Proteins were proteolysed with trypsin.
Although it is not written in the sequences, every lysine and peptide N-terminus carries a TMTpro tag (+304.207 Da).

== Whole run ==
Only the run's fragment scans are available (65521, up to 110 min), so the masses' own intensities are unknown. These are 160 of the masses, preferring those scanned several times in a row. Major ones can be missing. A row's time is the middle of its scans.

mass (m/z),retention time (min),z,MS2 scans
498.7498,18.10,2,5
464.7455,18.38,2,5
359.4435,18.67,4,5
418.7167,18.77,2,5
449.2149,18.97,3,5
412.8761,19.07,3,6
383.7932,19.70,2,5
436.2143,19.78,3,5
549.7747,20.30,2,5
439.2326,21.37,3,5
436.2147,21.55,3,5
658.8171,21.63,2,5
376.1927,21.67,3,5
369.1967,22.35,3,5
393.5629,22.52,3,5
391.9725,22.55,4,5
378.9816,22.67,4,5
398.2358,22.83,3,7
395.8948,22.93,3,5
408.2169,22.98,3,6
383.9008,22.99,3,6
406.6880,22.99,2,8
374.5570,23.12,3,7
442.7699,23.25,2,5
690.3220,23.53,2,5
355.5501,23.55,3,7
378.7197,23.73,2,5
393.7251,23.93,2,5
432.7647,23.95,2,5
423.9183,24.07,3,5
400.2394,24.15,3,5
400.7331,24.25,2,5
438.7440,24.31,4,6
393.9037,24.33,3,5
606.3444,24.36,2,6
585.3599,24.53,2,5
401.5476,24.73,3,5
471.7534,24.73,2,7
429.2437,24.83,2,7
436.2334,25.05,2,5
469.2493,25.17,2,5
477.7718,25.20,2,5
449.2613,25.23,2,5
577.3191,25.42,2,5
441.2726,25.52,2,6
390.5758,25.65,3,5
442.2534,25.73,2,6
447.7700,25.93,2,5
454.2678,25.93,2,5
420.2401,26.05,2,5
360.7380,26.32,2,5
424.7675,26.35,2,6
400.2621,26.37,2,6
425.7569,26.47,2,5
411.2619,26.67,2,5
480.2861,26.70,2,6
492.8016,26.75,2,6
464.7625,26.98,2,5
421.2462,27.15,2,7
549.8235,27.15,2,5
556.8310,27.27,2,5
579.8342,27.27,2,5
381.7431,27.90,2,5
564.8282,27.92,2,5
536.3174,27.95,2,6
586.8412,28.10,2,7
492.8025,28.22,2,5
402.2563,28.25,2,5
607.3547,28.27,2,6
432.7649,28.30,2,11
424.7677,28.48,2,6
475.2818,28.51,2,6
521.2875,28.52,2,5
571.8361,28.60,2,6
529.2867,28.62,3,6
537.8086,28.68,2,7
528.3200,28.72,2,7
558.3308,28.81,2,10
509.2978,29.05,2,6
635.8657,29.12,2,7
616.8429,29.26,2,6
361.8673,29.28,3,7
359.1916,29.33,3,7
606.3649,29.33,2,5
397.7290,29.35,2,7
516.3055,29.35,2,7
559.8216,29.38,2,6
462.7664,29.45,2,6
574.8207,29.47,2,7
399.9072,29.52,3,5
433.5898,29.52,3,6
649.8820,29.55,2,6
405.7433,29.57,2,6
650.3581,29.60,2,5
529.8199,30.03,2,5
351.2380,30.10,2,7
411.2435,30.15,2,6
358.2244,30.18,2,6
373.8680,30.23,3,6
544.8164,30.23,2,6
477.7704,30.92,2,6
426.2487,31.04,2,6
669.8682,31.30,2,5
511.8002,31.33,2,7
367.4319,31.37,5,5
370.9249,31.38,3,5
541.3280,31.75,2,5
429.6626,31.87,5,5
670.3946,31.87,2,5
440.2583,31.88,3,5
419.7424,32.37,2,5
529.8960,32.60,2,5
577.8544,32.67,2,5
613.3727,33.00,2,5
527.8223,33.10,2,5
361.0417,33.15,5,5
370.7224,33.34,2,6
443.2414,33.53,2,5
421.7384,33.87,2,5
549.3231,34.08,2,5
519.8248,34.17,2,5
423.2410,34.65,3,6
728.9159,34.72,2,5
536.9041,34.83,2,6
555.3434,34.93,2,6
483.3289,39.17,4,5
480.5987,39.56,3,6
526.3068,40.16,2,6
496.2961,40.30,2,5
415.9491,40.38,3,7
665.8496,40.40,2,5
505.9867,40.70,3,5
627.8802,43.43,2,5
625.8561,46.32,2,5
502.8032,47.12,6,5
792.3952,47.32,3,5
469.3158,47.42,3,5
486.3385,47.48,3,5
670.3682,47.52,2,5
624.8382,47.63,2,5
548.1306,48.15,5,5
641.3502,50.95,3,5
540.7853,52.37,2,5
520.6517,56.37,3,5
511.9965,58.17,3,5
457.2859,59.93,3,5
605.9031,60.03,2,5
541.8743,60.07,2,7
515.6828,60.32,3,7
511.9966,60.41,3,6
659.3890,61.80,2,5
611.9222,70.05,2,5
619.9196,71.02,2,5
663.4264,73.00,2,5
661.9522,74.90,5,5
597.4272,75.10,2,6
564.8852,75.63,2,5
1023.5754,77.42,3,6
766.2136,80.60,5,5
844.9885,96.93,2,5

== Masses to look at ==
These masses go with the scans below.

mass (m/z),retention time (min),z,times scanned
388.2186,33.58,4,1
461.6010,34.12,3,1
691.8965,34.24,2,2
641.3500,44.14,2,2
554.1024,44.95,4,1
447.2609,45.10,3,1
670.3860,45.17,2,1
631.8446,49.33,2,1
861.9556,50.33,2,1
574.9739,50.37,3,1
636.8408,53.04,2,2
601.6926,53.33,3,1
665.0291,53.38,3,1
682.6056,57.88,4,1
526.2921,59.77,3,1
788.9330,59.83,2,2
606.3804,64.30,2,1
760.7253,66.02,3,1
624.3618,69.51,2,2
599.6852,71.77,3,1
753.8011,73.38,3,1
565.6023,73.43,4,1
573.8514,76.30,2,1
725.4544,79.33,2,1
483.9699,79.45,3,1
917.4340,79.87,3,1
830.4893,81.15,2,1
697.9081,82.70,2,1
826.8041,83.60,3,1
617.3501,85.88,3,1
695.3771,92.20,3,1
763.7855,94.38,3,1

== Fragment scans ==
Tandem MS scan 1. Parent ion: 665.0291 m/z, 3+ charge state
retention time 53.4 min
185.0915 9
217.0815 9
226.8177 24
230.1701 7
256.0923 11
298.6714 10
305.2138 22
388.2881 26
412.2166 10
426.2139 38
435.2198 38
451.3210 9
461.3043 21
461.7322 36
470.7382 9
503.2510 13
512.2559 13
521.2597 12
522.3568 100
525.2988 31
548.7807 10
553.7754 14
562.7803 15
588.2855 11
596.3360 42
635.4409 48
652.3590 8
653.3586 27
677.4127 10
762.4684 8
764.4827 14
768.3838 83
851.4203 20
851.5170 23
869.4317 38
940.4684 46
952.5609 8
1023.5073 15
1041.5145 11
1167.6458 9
Proposed sequence: GYAGDTATTSEIKA [very strong, 99%]
Fragment matches: 522.3568: y(2), 768.3838: b(5), 635.4409: y(3), 940.4684: b(7), 596.3360: b(3), 869.4317: b(6), 525.2988: b(2), 653.3586: b(4), 851.5170: y(5), 305.2138: cleaved tag, 851.4203: b(6)-H2O, 1023.5073: b(8)-H2O, 764.4827: y(4), 1041.5145: b(8), 217.0815: int. DT, 762.4684: int. SEIK, 952.5609: y(6)

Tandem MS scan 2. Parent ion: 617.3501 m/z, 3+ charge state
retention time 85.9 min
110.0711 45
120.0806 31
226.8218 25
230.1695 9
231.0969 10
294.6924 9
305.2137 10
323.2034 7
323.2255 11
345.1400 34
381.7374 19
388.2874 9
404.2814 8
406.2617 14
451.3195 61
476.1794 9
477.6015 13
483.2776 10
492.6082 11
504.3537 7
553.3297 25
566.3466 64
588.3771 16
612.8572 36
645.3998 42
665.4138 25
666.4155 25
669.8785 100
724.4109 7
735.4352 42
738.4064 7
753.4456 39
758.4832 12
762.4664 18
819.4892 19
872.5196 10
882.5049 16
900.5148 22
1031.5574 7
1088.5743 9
Proposed sequence: TFISFMGPVDK [very strong, 99%]
Fragment matches: 566.3466: y(2), 451.3195: y(1), 735.4352: b(4)-H2O, 753.4456: b(4), 120.0806: imm. F, 666.4155: b(3), 665.4138: y(3), 553.3297: b(2), 900.5148: b(5), 819.4892: y(5), 381.7374: y(4)++, 762.4664: y(4), 882.5049: b(5)-H2O, 406.2617: b(1), 872.5196: a(5), 305.2137: cleaved tag, 1088.5743: b(7), 1031.5574: b(6)

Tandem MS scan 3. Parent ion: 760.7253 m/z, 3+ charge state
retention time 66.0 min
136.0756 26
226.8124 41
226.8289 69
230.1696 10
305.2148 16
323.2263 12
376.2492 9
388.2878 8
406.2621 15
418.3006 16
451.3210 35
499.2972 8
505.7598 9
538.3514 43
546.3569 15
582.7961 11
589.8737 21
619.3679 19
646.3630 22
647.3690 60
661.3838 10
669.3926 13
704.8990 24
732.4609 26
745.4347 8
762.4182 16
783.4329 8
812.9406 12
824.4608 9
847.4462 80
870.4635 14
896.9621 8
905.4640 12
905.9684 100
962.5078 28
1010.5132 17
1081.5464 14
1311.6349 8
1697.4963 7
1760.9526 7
Proposed sequence: IQDADYATEVSNMSK [very strong, 99%]
Fragment matches: 847.4462: b(5), 538.3514: y(2), 451.3210: y(1), 136.0756: imm. Y, 1010.5132: b(6), 418.3006: b(1), 305.2148: cleaved tag, 546.3569: b(2), 1081.5464: b(7), 870.4635: y(5), 669.3926: y(3), 661.3838: b(3), 1311.6349: b(9), 783.4329: y(4)

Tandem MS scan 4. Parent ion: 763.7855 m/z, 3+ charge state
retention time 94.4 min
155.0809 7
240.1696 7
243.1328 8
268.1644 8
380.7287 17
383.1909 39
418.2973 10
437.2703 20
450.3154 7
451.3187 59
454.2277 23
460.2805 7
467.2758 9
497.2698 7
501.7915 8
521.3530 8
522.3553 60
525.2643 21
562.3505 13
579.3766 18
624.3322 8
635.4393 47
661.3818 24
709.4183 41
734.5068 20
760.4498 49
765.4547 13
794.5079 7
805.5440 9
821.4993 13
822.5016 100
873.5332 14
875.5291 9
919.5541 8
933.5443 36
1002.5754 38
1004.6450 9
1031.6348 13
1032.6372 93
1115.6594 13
Proposed sequence: LNEVIELLQPAWQK [very strong, 99%]
Fragment matches: 451.3187: y(1), 760.4498: b(4), 1002.5754: b(6), 933.5443: y(5), 661.3818: b(3), 579.3766: y(2), 873.5332: b(5), 562.3505: y(2)-NH3, 765.4547: y(3), 1115.6594: b(7), 418.2973: b(1), 467.2758: y(5)++

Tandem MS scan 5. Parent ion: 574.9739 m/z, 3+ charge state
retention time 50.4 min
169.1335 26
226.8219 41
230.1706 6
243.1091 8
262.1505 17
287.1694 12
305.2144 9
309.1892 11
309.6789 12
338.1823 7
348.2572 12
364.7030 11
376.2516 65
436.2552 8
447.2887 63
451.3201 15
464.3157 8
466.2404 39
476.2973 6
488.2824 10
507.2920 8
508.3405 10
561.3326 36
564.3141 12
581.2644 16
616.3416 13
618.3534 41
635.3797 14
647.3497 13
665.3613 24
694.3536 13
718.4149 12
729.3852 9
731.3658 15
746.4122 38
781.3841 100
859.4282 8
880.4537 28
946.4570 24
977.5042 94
Proposed sequence: AANGQPVSLDQYR [very strong, 99%]
Fragment matches: 781.3841: y(6), 977.5042: y(8), 376.2516: b(1), 447.2887: b(2), 618.3534: b(4), 466.2404: y(3), 746.4122: b(5), 561.3326: b(3), 880.4537: y(7), 581.2644: y(4), 694.3536: y(5), 348.2572: a(1), 718.4149: a(5), 305.2144: cleaved tag, 729.3852: b(5)-NH3, 243.1091: int. ANG, 338.1823: y(2)

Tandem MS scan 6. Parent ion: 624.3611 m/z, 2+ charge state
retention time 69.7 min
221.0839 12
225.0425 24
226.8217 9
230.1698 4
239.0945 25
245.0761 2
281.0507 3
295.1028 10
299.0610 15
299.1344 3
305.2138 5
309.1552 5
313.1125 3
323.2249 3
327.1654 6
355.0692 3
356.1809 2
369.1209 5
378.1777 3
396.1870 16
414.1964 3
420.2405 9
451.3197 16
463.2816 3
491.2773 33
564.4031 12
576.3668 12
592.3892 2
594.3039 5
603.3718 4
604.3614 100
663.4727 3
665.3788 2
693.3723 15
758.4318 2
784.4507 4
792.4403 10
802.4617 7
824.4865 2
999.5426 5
Proposed sequence: no confident match

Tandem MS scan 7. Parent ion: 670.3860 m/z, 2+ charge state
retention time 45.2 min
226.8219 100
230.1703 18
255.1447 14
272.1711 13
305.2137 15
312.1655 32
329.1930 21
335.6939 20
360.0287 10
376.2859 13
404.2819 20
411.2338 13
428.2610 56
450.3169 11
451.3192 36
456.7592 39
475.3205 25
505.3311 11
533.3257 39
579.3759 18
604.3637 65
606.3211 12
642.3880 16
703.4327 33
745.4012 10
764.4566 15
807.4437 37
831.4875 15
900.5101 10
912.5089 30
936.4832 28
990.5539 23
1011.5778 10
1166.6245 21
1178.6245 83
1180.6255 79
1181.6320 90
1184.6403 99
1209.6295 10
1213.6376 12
Proposed sequence: VEHIEVGPR [very strong, 99%]
Fragment matches: 428.2610: y(4), 533.3257: b(2), 456.7592: b(5)++, 807.4437: y(7), 312.1655: y(3)-NH3, 912.5089: b(5), 936.4832: y(8), 329.1930: y(3), 404.2819: b(1), 335.6939: y(6)++, 642.3880: a(3), 305.2137: cleaved tag, 255.1447: y(2)-NH3, 376.2859: a(1), 411.2338: y(4)-NH3, 272.1711: y(2), 505.3311: a(2), 1011.5778: b(6)

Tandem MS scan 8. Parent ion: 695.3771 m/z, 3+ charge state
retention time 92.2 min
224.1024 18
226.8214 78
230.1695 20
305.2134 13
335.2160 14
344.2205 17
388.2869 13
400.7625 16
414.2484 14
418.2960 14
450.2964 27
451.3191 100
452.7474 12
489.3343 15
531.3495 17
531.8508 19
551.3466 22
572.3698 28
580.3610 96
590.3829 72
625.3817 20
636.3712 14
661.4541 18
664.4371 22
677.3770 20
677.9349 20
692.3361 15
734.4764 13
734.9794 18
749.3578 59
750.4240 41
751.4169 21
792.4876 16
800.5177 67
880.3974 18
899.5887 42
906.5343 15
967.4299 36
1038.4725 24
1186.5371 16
Proposed sequence: LATPLVFASMGGLMSER [very strong, 99%]
Fragment matches: 590.3829: b(3), 800.5177: b(5), 749.3578: y(7), 899.5887: b(6), 967.4299: y(9), 572.3698: b(3)-H2O, 1038.4725: y(10), 880.3974: y(8), 489.3343: b(2), 692.3361: y(6), 418.2960: b(1), 305.2134: cleaved tag

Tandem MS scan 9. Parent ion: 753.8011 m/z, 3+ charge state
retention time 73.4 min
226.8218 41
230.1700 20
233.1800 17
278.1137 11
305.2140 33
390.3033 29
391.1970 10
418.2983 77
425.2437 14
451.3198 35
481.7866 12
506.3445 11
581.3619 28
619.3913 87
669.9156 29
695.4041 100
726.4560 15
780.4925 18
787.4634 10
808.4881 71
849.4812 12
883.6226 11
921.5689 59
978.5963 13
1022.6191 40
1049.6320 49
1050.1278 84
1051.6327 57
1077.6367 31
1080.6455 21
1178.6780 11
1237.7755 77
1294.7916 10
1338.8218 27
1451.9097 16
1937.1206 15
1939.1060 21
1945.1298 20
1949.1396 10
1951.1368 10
Proposed sequence: IYNILTPEQKK [very strong, 99%]
Fragment matches: 695.4041: b(3), 619.3913: y(5)++, 1237.7755: y(5), 418.2983: b(1), 808.4881: b(4), 921.5689: b(5), 1022.6191: b(6), 451.3198: y(1), 305.2140: cleaved tag, 390.3033: a(1), 669.9156: y(6)++, 581.3619: b(2), 1338.8218: y(6), 780.4925: a(4), 1451.9097: y(7), 726.4560: y(7)++, 278.1137: int. YN, 883.6226: y(2), 506.3445: y(3)++, 787.4634: int. PEQK, 391.1970: int. YNI

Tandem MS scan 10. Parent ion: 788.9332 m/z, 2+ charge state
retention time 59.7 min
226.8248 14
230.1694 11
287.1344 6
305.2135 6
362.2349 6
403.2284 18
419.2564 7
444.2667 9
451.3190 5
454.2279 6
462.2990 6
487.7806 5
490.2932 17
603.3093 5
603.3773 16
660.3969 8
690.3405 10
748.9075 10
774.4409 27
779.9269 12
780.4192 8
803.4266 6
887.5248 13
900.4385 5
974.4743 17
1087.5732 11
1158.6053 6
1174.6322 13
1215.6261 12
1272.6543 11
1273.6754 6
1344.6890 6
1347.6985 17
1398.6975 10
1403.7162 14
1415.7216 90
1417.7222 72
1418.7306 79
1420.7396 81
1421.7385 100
Proposed sequence: GGALGNISAEVER [very strong, 99%]
Fragment matches: 774.4409: b(6), 403.2284: y(3), 490.2932: b(3), 603.3773: b(4), 887.5248: b(7), 1174.6322: b(10), 779.9269: p-H2O++, 1215.6261: y(12), 1087.5732: y(10), 690.3405: y(6), 780.4192: p-NH3++, 660.3969: b(5), 419.2564: b(2), 305.2135: cleaved tag, 803.4266: y(7), 1158.6053: y(11), 362.2349: b(1), 287.1344: y(2)-NH3, 462.2990: a(3), 603.3093: y(5), 900.4385: y(8)-NH3

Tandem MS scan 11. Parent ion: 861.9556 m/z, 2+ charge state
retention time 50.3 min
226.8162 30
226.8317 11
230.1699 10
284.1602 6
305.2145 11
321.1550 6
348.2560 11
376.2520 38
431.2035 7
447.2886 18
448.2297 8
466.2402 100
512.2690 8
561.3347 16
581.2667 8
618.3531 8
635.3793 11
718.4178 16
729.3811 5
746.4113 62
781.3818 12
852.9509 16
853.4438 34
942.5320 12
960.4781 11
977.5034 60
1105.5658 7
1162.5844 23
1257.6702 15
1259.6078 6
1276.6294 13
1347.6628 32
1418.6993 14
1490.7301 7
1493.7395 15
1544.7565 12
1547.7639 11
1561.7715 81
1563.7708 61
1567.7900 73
Same neutral mass as scan 5, at another charge and at about the same time. Shared peaks include that scan's b(2), b(3), b(4), b(5), y(3), y(4), y(6) and y(8).
Proposed sequence: AANGQPVSLDQYR [very strong, 99%]
Fragment matches: 466.2402: y(3), 746.4113: b(5), 977.5034: y(8), 376.2520: b(1), 853.4438: p-NH3++, 1347.6628: y(12), 1162.5844: y(10), 447.2886: b(2), 561.3347: b(3), 718.4178: a(5), 852.9509: p-H2O++, 1257.6702: b(10), 1276.6294: y(11), 942.5320: b(7), 781.3818: y(6), 348.2560: a(1), 305.2145: cleaved tag, 960.4781: y(8)-NH3, 512.2690: int. PVSLD, 448.2297: y(3)-H2O, 581.2667: y(4), 618.3531: b(4), 1105.5658: y(9), 284.1602: int. PVS, 321.1550: y(2)-NH3, 1259.6078: y(11)-NH3, 729.3811: b(5)-NH3

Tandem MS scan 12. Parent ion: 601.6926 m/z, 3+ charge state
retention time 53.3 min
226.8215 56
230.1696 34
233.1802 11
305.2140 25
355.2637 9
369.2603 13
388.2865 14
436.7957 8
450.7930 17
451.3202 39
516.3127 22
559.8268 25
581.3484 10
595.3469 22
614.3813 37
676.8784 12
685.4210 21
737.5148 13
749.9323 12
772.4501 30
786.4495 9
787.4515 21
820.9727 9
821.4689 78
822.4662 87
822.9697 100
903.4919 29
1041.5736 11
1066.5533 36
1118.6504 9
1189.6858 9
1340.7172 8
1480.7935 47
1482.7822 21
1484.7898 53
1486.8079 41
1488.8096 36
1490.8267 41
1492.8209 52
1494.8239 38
Proposed sequence: KYMSAYK [very strong, 99%]
Fragment matches: 451.3202: y(1), 614.3813: y(2), 1066.5533: y(6), 772.4501: y(4), 903.4919: y(5), 559.8268: b(4)++, 305.2140: cleaved tag, 516.3127: b(3)++, 595.3469: b(5)++, 685.4210: y(3), 450.7930: b(2)++, 737.5148: b(1), 369.2603: b(1)++, 676.8784: b(6)++, 1118.6504: b(4), 1189.6858: b(5)

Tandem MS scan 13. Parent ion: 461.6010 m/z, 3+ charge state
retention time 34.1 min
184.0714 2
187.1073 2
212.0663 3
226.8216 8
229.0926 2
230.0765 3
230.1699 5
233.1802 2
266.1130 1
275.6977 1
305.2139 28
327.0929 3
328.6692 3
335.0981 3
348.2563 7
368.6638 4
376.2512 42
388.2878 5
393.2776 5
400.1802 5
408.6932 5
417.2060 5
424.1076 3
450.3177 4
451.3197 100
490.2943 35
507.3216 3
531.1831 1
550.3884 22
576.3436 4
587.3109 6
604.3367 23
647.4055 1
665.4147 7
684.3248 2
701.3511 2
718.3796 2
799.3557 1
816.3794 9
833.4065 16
Proposed sequence: ANNNDVK [very strong, 99%]
Fragment matches: 451.3197: y(1), 376.2512: b(1), 490.2943: b(2), 305.2139: cleaved tag, 604.3367: b(3), 550.3884: y(2), 833.4065: b(5), 816.3794: b(5)-NH3, 665.4147: y(3), 348.2563: a(1), 587.3109: b(3)-NH3, 576.3436: a(3), 230.0765: int. ND, 229.0926: int. NN, 718.3796: b(4), 701.3511: b(4)-NH3, 647.4055: y(3)-H2O, 275.6977: y(2)++

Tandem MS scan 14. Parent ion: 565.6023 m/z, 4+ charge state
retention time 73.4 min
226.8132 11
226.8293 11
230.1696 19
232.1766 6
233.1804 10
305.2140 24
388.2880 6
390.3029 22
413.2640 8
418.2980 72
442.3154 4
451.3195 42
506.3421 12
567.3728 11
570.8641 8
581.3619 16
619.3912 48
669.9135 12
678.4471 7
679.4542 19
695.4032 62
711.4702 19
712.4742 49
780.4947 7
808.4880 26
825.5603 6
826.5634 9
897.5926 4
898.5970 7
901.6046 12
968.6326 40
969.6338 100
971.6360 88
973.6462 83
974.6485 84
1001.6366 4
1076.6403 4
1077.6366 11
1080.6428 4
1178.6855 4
Same neutral mass as scan 9, in a different charge state and at about the same time. Recurring here: that scan's b(1), b(2), b(3), b(4), y(1), y(3)++, y(5)++ and y(6)++.
Proposed sequence: IYNILTPEQKK [very strong, 99%]
Fragment matches: 418.2980: b(1), 695.4032: b(3), 619.3912: y(5)++, 451.3195: y(1), 808.4880: b(4), 305.2140: cleaved tag, 390.3029: a(1), 581.3619: b(2), 506.3421: y(3)++, 669.9135: y(6)++, 413.2640: y(5)+++, 570.8641: y(4)++, 780.4947: a(4), 442.3154: y(2)++

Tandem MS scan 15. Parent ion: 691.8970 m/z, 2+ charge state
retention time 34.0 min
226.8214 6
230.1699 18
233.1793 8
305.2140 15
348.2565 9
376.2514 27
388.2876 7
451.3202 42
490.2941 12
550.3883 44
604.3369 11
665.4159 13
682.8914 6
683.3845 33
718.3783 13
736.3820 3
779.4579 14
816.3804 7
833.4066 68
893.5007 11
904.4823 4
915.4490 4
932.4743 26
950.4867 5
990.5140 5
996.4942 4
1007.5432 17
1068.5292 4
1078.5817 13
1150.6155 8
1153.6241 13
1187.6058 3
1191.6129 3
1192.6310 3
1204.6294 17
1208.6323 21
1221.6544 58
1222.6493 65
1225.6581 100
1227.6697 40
Same neutral mass as scan 13, in a different charge state and at about the same time. Recurring here: that scan's b(1), b(2), b(3), b(4), b(5), y(1), y(2) and y(3).
Proposed sequence: ANNNDVK [very strong, 99%]
Fragment matches: 833.4066: b(5), 550.3883: y(2), 451.3202: y(1), 683.3845: p-NH3++, 376.2514: b(1), 932.4743: b(6), 1007.5432: y(6), 305.2140: cleaved tag, 779.4579: y(4), 665.4159: y(3), 718.3783: b(4), 490.2941: b(2), 893.5007: y(5), 604.3369: b(3), 348.2565: a(1), 816.3804: b(5)-NH3, 682.8914: p-H2O++, 990.5140: y(6)-NH3, 915.4490: b(6)-NH3, 904.4823: a(6)

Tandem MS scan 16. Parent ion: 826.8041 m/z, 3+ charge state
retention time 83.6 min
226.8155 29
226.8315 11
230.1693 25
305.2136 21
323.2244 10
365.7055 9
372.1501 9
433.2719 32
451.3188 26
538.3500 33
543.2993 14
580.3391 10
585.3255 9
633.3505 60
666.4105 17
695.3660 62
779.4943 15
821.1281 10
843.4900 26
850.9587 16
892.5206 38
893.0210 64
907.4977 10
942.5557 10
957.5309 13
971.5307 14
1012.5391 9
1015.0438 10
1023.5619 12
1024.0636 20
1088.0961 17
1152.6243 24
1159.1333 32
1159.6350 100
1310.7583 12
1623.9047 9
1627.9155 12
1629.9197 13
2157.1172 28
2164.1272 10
Proposed sequence: QFDFGLRPSLAYLQSK [moderate, 70%]; or QFDFGLRPSIAYLQSK [very weak, 30%]
These differ only by I and L, which have the same mass.
Fragment matches, assuming the first: 893.0210: y(13)++ isotope, 695.3660: b(3), 633.3505: b(8)++, 892.5206: y(13)++, 538.3500: y(2), 433.2719: b(1), 451.3188: y(1), 305.2136: cleaved tag, 1024.0636: y(15)++ isotope, 666.4105: y(3), 779.4943: y(4), 1023.5619: y(15)++, 1310.7583: y(9), 821.1281: p-NH3+++, 580.3391: b(2), 942.5557: y(5), 1012.5391: b(6)

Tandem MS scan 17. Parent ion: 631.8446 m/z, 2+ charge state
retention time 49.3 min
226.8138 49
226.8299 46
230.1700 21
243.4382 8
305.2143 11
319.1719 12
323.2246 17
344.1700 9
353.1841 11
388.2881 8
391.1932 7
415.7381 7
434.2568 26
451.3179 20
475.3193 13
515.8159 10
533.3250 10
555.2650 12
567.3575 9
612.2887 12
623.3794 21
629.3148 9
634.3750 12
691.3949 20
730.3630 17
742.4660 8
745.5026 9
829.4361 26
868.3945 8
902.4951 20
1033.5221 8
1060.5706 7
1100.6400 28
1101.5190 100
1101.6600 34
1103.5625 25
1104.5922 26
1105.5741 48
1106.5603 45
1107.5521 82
Proposed sequence: EVTGPNWR [very strong, 99%]
Fragment matches: 829.4361: y(7), 434.2568: b(1), 691.3949: b(4), 902.4951: b(6), 730.3630: y(6), 612.2887: y(5)-NH3, 555.2650: y(4)-NH3, 634.3750: b(3), 305.2143: cleaved tag, 533.3250: b(2), 629.3148: y(5), 344.1700: y(2)-NH3

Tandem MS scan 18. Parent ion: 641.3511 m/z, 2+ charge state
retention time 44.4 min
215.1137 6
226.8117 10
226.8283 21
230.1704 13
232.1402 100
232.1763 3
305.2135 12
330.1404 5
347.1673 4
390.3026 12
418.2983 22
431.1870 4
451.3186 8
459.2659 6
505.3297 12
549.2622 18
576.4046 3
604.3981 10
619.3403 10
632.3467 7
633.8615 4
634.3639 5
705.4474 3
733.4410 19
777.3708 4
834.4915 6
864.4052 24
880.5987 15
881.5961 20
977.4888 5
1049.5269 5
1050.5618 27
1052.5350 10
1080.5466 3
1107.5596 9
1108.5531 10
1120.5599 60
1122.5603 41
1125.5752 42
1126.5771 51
Proposed sequence: ISVETTDGR [very strong, 99%]
Fragment matches: 232.1402: y(2), 1050.5618: b(7), 864.4052: y(8), 418.2983: b(1), 733.4410: b(4), 549.2622: y(5), 390.3026: a(1), 505.3297: b(2), 305.2135: cleaved tag, 604.3981: b(3), 632.3467: p-H2O++, 834.4915: b(5), 215.1137: y(2)-NH3, 330.1404: y(3)-NH3, 347.1673: y(3), 777.3708: y(7), 431.1870: y(4)-NH3, 576.4046: a(3), 705.4474: a(4)

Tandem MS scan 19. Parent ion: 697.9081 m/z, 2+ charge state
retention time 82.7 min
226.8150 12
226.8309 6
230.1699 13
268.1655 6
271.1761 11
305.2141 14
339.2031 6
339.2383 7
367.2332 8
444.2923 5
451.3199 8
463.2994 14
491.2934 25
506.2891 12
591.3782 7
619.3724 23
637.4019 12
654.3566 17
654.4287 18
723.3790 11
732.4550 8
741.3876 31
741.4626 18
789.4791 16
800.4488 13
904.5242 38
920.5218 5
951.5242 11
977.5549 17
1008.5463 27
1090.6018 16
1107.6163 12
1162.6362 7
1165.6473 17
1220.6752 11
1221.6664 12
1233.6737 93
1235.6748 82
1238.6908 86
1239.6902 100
Proposed sequence: WYSPIGVLR [very strong, 99%]
Fragment matches: 904.5242: y(8), 741.3876: b(3), 1008.5463: b(6), 491.2934: b(1), 654.4287: y(6), 741.4626: y(7), 654.3566: b(2), 305.2141: cleaved tag, 463.2994: a(1), 637.4019: y(6)-NH3, 1107.6163: b(7), 271.1761: y(2)-NH3, 951.5242: b(5), 723.3790: b(3)-H2O, 367.2332: int. PIGV, 268.1655: int. PIG, 444.2923: y(4)

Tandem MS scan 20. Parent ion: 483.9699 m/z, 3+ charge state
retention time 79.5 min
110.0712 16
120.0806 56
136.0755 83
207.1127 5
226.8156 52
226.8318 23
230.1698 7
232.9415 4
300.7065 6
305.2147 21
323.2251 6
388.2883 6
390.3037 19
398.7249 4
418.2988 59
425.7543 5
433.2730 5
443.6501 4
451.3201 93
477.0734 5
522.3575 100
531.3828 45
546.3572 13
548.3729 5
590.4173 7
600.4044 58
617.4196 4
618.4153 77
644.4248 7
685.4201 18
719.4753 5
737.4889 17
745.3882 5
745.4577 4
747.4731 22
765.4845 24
Proposed sequence: IISFYAK [very strong, 98%]
Fragment matches: 522.3575: y(2), 451.3201: y(1), 136.0755: imm. Y, 618.4153: b(3), 418.2988: b(1), 600.4044: b(3)-H2O, 120.0806: imm. F, 531.3828: b(2), 765.4845: b(4), 747.4731: b(4)-H2O, 305.2147: cleaved tag, 390.3037: a(1), 685.4201: y(3), 737.4889: a(4), 590.4173: a(3)

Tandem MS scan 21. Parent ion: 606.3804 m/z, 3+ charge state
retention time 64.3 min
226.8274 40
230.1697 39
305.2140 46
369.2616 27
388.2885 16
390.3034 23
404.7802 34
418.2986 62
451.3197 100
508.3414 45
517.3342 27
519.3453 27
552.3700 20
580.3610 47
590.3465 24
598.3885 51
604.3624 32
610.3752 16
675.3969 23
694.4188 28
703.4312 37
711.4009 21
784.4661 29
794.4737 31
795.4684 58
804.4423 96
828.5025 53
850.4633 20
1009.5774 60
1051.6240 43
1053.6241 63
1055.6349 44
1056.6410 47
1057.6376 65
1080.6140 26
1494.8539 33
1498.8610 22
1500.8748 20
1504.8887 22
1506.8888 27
Proposed sequence: KAPQWFK [very strong, 99%]
Fragment matches: 451.3197: y(1), 1009.5774: y(5), 598.3885: y(2), 305.2140: cleaved tag, 404.7802: b(2)++, 784.4661: y(3), 369.2616: b(1)++, 517.3342: b(4)++, 1080.6140: y(6), 675.3969: b(6)-NH3++, 610.3752: b(5)++

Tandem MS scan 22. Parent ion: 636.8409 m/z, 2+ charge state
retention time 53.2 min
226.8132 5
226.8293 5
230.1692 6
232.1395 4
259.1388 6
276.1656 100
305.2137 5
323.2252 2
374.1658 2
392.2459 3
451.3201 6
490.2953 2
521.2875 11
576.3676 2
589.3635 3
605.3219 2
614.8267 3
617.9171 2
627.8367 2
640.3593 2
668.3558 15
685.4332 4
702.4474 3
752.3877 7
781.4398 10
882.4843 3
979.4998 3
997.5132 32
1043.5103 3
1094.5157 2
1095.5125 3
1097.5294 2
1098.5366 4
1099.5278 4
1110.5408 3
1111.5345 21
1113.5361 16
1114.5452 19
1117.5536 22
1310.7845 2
Proposed sequence: SEFLTDTR [very strong, 99%]
Fragment matches: 276.1656: y(2), 997.5132: b(6), 668.3558: b(3), 521.2875: b(2), 781.4398: b(4), 752.3877: y(6), 259.1388: y(2)-NH3, 305.2137: cleaved tag, 882.4843: b(5), 392.2459: b(1), 979.4998: b(6)-H2O, 640.3593: a(3), 627.8367: p-H2O++, 605.3219: y(5), 374.1658: y(3)-NH3

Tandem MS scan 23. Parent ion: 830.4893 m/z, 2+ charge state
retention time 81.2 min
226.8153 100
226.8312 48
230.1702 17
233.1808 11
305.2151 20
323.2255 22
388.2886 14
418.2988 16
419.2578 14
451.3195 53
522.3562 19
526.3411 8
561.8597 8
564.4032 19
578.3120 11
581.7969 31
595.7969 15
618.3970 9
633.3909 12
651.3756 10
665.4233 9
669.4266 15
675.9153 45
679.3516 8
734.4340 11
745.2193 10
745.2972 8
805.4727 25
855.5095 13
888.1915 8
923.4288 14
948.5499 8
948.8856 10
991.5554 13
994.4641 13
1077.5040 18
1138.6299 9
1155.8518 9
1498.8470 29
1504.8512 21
Proposed sequence: NLTTAWFAK [very strong, 99%]
Fragment matches: 451.3195: y(1), 805.4727: b(5), 305.2151: cleaved tag, 522.3562: y(2), 669.4266: y(3), 419.2578: b(1), 855.5095: y(4), 991.5554: b(6), 633.3909: b(3), 734.4340: b(4), 1138.6299: b(7)

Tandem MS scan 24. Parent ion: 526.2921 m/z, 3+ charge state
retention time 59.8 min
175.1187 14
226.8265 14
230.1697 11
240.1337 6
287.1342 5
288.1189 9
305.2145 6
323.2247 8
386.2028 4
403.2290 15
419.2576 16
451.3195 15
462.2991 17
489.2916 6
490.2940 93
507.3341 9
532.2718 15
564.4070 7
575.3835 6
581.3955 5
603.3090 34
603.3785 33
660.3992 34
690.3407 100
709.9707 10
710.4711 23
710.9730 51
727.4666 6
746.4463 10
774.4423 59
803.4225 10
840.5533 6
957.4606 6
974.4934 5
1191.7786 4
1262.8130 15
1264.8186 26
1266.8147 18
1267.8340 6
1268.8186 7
The same neutral mass as scan 10, in a different charge state and at about the same time. The peaks in common include that scan's b(3), b(4), b(5), b(6), y(3), y(5), y(6) and y(7).
Proposed sequence: GGALGNISAEVER [very strong, 99%]
Fragment matches: 690.3407: y(6), 490.2940: b(3), 774.4423: b(6), 603.3090: y(5), 660.3992: b(5), 603.3785: b(4), 462.2991: a(3), 419.2576: b(2), 532.2718: y(4), 403.2290: y(3), 175.1187: y(1), 803.4225: y(7), 746.4463: a(6), 288.1189: int. SAE, 957.4606: y(9)-NH3, 575.3835: a(4), 305.2145: cleaved tag, 287.1342: y(2)-NH3, 974.4934: y(9), 386.2028: y(3)-NH3

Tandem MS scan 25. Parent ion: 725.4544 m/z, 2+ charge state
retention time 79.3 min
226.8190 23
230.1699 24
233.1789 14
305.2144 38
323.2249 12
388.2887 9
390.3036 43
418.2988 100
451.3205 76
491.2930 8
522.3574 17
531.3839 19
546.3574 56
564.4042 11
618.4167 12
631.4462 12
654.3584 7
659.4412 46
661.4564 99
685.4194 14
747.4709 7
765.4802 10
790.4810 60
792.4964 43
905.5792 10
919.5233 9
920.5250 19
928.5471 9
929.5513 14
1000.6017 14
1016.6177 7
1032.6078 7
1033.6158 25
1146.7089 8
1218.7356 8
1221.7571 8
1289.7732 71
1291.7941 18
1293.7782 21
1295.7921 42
The same neutral mass as scan 20, at another charge and at about the same time. The peaks in common include that scan's b(1), b(2), b(3), b(4), y(1), y(2) and y(3).
Proposed sequence: IISFYAK [very strong, 99%]
Fragment matches: 418.2988: b(1), 451.3205: y(1), 390.3036: a(1), 305.2144: cleaved tag, 531.3839: b(2), 522.3574: y(2), 685.4194: y(3), 618.4167: b(3), 765.4802: b(4), 919.5233: y(5), 928.5471: b(5), 1032.6078: y(6), 747.4709: b(4)-H2O

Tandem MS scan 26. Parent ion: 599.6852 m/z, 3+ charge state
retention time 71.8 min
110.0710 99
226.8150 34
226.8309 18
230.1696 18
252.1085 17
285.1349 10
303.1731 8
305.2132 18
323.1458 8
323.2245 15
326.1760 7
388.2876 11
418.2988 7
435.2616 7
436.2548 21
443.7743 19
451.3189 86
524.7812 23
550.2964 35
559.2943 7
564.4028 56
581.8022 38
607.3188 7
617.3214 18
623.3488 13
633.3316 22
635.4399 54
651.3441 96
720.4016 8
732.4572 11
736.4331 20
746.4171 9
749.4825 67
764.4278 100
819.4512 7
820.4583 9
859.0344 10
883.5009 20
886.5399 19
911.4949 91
Proposed sequence: MNTLFHNALK [very strong, 99%]
Fragment matches: 764.4278: b(4), 110.0710: imm. H, 651.3441: b(3), 911.4949: b(5), 451.3189: y(1), 749.4825: y(4), 564.4028: y(2), 635.4399: y(3), 581.8022: b(7)++, 550.2964: b(2), 524.7812: b(6)++, 633.3316: b(3)-H2O, 436.2548: b(1), 736.4331: a(4), 883.5009: a(5), 443.7743: y(5)++, 886.5399: y(5), 617.3214: b(8)++, 305.2132: cleaved tag, 252.1085: int. HN, 623.3488: a(3), 732.4572: y(4)-NH3, 285.1349: int. FH, 746.4171: b(4)-H2O, 323.1458: int. HNA, 435.2616: y(5)-NH3++

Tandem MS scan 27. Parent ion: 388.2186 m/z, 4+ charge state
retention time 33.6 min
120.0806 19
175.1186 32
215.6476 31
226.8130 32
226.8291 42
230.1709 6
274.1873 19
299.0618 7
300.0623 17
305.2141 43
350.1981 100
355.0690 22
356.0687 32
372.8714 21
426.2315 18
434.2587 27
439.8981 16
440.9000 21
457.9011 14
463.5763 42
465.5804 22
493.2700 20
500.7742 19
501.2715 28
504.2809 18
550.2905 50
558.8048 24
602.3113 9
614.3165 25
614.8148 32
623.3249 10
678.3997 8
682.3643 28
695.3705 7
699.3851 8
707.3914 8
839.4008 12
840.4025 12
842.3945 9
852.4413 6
Proposed sequence: ENFRPGDRVR [very strong, 99%]
Fragment matches: 350.1981: y(6)++, 550.2905: y(9)-NH3++, 305.2141: cleaved tag, 175.1186: y(1), 215.6476: y(3)++, 682.3643: y(6)-NH3, 434.2587: b(1), 558.8048: y(9)++, 372.8714: y(9)+++, 493.2700: y(8)-NH3++, 274.1873: y(2), 120.0806: imm. F, 699.3851: y(6), 695.3705: b(3)

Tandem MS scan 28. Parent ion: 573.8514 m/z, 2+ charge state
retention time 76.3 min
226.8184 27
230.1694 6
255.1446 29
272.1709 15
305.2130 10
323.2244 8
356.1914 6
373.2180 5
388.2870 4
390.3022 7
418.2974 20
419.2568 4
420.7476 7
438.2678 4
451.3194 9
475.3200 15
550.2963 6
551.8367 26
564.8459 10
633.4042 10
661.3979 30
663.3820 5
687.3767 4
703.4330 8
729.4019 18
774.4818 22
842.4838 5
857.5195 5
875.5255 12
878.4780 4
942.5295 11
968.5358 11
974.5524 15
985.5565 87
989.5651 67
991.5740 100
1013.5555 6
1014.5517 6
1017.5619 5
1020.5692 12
Proposed sequence: LGWLTPR [very strong, 99%]
Fragment matches: 661.3979: b(3), 255.1446: y(2)-NH3, 774.4818: b(4), 418.2974: b(1), 729.4019: y(6), 272.1709: y(2), 475.3200: b(2), 875.5255: b(5), 305.2130: cleaved tag, 564.8459: p-H2O++, 633.4042: a(3), 390.3022: a(1), 356.1914: y(3)-NH3, 373.2180: y(3), 857.5195: b(5)-H2O

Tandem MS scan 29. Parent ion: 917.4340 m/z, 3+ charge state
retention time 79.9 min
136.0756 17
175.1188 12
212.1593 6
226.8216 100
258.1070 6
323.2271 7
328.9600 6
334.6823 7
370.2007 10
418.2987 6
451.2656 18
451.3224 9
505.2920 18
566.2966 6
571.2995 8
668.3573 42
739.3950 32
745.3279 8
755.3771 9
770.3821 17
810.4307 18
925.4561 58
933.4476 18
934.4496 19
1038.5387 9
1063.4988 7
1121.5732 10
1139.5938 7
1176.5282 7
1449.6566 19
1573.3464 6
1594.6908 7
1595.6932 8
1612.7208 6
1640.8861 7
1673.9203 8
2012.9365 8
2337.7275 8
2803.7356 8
Proposed sequence: EAYAADITYGTNNEYGFDYLR [very strong, 99%]
Fragment matches: 925.4561: b(6), 668.3573: b(3), 739.3950: b(4), 934.4496: y(7) isotope, 810.4307: b(5), 505.2920: b(2), 933.4476: y(7), 451.2656: y(3), 136.0756: imm. Y, 770.3821: y(6), 175.1188: y(1), 1121.5732: b(8)-H2O, 1038.5387: b(7), 1595.6932: y(13)-NH3 isotope, 1139.5938: b(8), 1594.6908: y(13)-NH3, 1176.5282: y(9), 566.2966: y(4), 258.1070: int. AAD

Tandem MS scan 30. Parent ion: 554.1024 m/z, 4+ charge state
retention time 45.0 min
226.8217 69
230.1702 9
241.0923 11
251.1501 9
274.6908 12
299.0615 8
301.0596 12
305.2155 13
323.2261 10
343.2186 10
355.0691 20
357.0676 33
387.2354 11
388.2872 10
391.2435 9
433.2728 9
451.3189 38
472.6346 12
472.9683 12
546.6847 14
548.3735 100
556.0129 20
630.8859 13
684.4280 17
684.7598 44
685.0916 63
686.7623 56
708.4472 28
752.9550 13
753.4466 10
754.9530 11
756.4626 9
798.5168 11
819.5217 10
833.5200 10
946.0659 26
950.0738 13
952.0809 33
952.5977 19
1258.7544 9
Proposed sequence: MKKDIHPK [weak, 55%]
Fragment matches: 548.3735: y(2), 451.3189: y(1), 708.4472: b(4)++, 556.0129: b(6)+++, 305.2155: cleaved tag, 472.9683: b(4)+++ isotope, 472.6346: b(4)+++, 274.6908: y(2)++, 798.5168: y(4), 833.5200: b(6)++, 343.2186: y(3)++

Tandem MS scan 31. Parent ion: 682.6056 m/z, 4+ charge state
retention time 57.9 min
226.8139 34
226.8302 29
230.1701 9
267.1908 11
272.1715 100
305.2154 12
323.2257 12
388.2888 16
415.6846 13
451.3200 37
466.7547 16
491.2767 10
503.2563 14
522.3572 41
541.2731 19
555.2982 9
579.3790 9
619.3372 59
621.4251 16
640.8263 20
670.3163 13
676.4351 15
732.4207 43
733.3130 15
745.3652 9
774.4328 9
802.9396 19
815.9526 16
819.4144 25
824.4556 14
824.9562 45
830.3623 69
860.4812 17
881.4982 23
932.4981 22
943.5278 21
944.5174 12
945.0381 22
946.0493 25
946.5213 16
Proposed sequence: ELYAVANREPVTIHPDDAQER [strong, 90%]
Fragment matches: 830.3623: y(7), 733.3130: y(6), 824.4556: b(12)++, 503.2563: y(4), 415.6846: y(7)++, 305.2154: cleaved tag

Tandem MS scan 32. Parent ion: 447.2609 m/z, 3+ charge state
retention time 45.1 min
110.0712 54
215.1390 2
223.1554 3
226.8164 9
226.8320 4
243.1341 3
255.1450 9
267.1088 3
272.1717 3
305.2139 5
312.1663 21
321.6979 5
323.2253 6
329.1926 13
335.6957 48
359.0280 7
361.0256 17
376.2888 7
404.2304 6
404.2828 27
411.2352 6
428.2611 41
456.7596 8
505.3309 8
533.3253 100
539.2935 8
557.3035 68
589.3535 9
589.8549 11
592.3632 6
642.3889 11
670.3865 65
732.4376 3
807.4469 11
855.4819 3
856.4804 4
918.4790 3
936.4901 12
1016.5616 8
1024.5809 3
Same neutral mass as scan 7, at another charge and at about the same time. The peaks in common include that scan's b(1), b(2), b(5)++, y(2), y(3), y(4), y(7) and y(8).
Proposed sequence: VEHIEVGPR [very strong, 99%]
Fragment matches: 533.3253: b(2), 557.3035: y(5), 670.3865: b(3), 110.0712: imm. H, 335.6957: b(3)++, 428.2611: y(4), 404.2828: b(1), 312.1663: y(3)-NH3, 329.1926: y(3), 936.4901: y(8), 642.3889: a(3), 807.4469: y(7), 255.1450: y(2)-NH3, 456.7596: b(5)++, 505.3309: a(2), 539.2935: y(5)-H2O, 376.2888: a(1), 411.2352: y(4)-NH3, 404.2304: y(7)++, 305.2139: cleaved tag, 272.1717: y(2), 267.1088: int. EH, 918.4790: y(8)-H2O, 243.1341: int. IE, 215.1390: int. IE-CO

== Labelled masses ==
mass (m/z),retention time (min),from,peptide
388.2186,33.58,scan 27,ENFRPGDRVR
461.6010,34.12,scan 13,ANNNDVK
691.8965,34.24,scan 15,ANNNDVK
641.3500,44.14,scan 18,ISVETTDGR
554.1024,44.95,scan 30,MKKDIHPK (uncertain)
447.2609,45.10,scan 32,VEHIEVGPR
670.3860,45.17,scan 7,VEHIEVGPR
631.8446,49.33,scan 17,EVTGPNWR
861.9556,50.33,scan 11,AANGQPVSLDQYR
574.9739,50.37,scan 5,AANGQPVSLDQYR
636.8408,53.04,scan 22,SEFLTDTR
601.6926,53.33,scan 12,KYMSAYK
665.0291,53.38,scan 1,GYAGDTATTSEIKA
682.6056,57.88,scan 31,ELYAVANREPVTIHPDDAQER
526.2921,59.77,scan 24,GGALGNISAEVER
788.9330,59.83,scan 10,GGALGNISAEVER
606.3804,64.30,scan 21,KAPQWFK
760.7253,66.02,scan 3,IQDADYATEVSNMSK
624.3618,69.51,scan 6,no label
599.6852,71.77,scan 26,MNTLFHNALK
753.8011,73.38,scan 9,IYNILTPEQKK
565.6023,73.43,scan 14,IYNILTPEQKK
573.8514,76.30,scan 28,LGWLTPR
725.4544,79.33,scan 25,IISFYAK
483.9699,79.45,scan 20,IISFYAK
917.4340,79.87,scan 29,EAYAADITYGTNNEYGFDYLR
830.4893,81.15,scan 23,NLTTAWFAK
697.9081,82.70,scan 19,WYSPIGVLR
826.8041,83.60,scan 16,QFDFGLRPSLAYLQSK (I or L uncertain)
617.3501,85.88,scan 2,TFISFMGPVDK
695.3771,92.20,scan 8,LATPLVFASMGGLMSER
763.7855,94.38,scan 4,LNEVIELLQPAWQK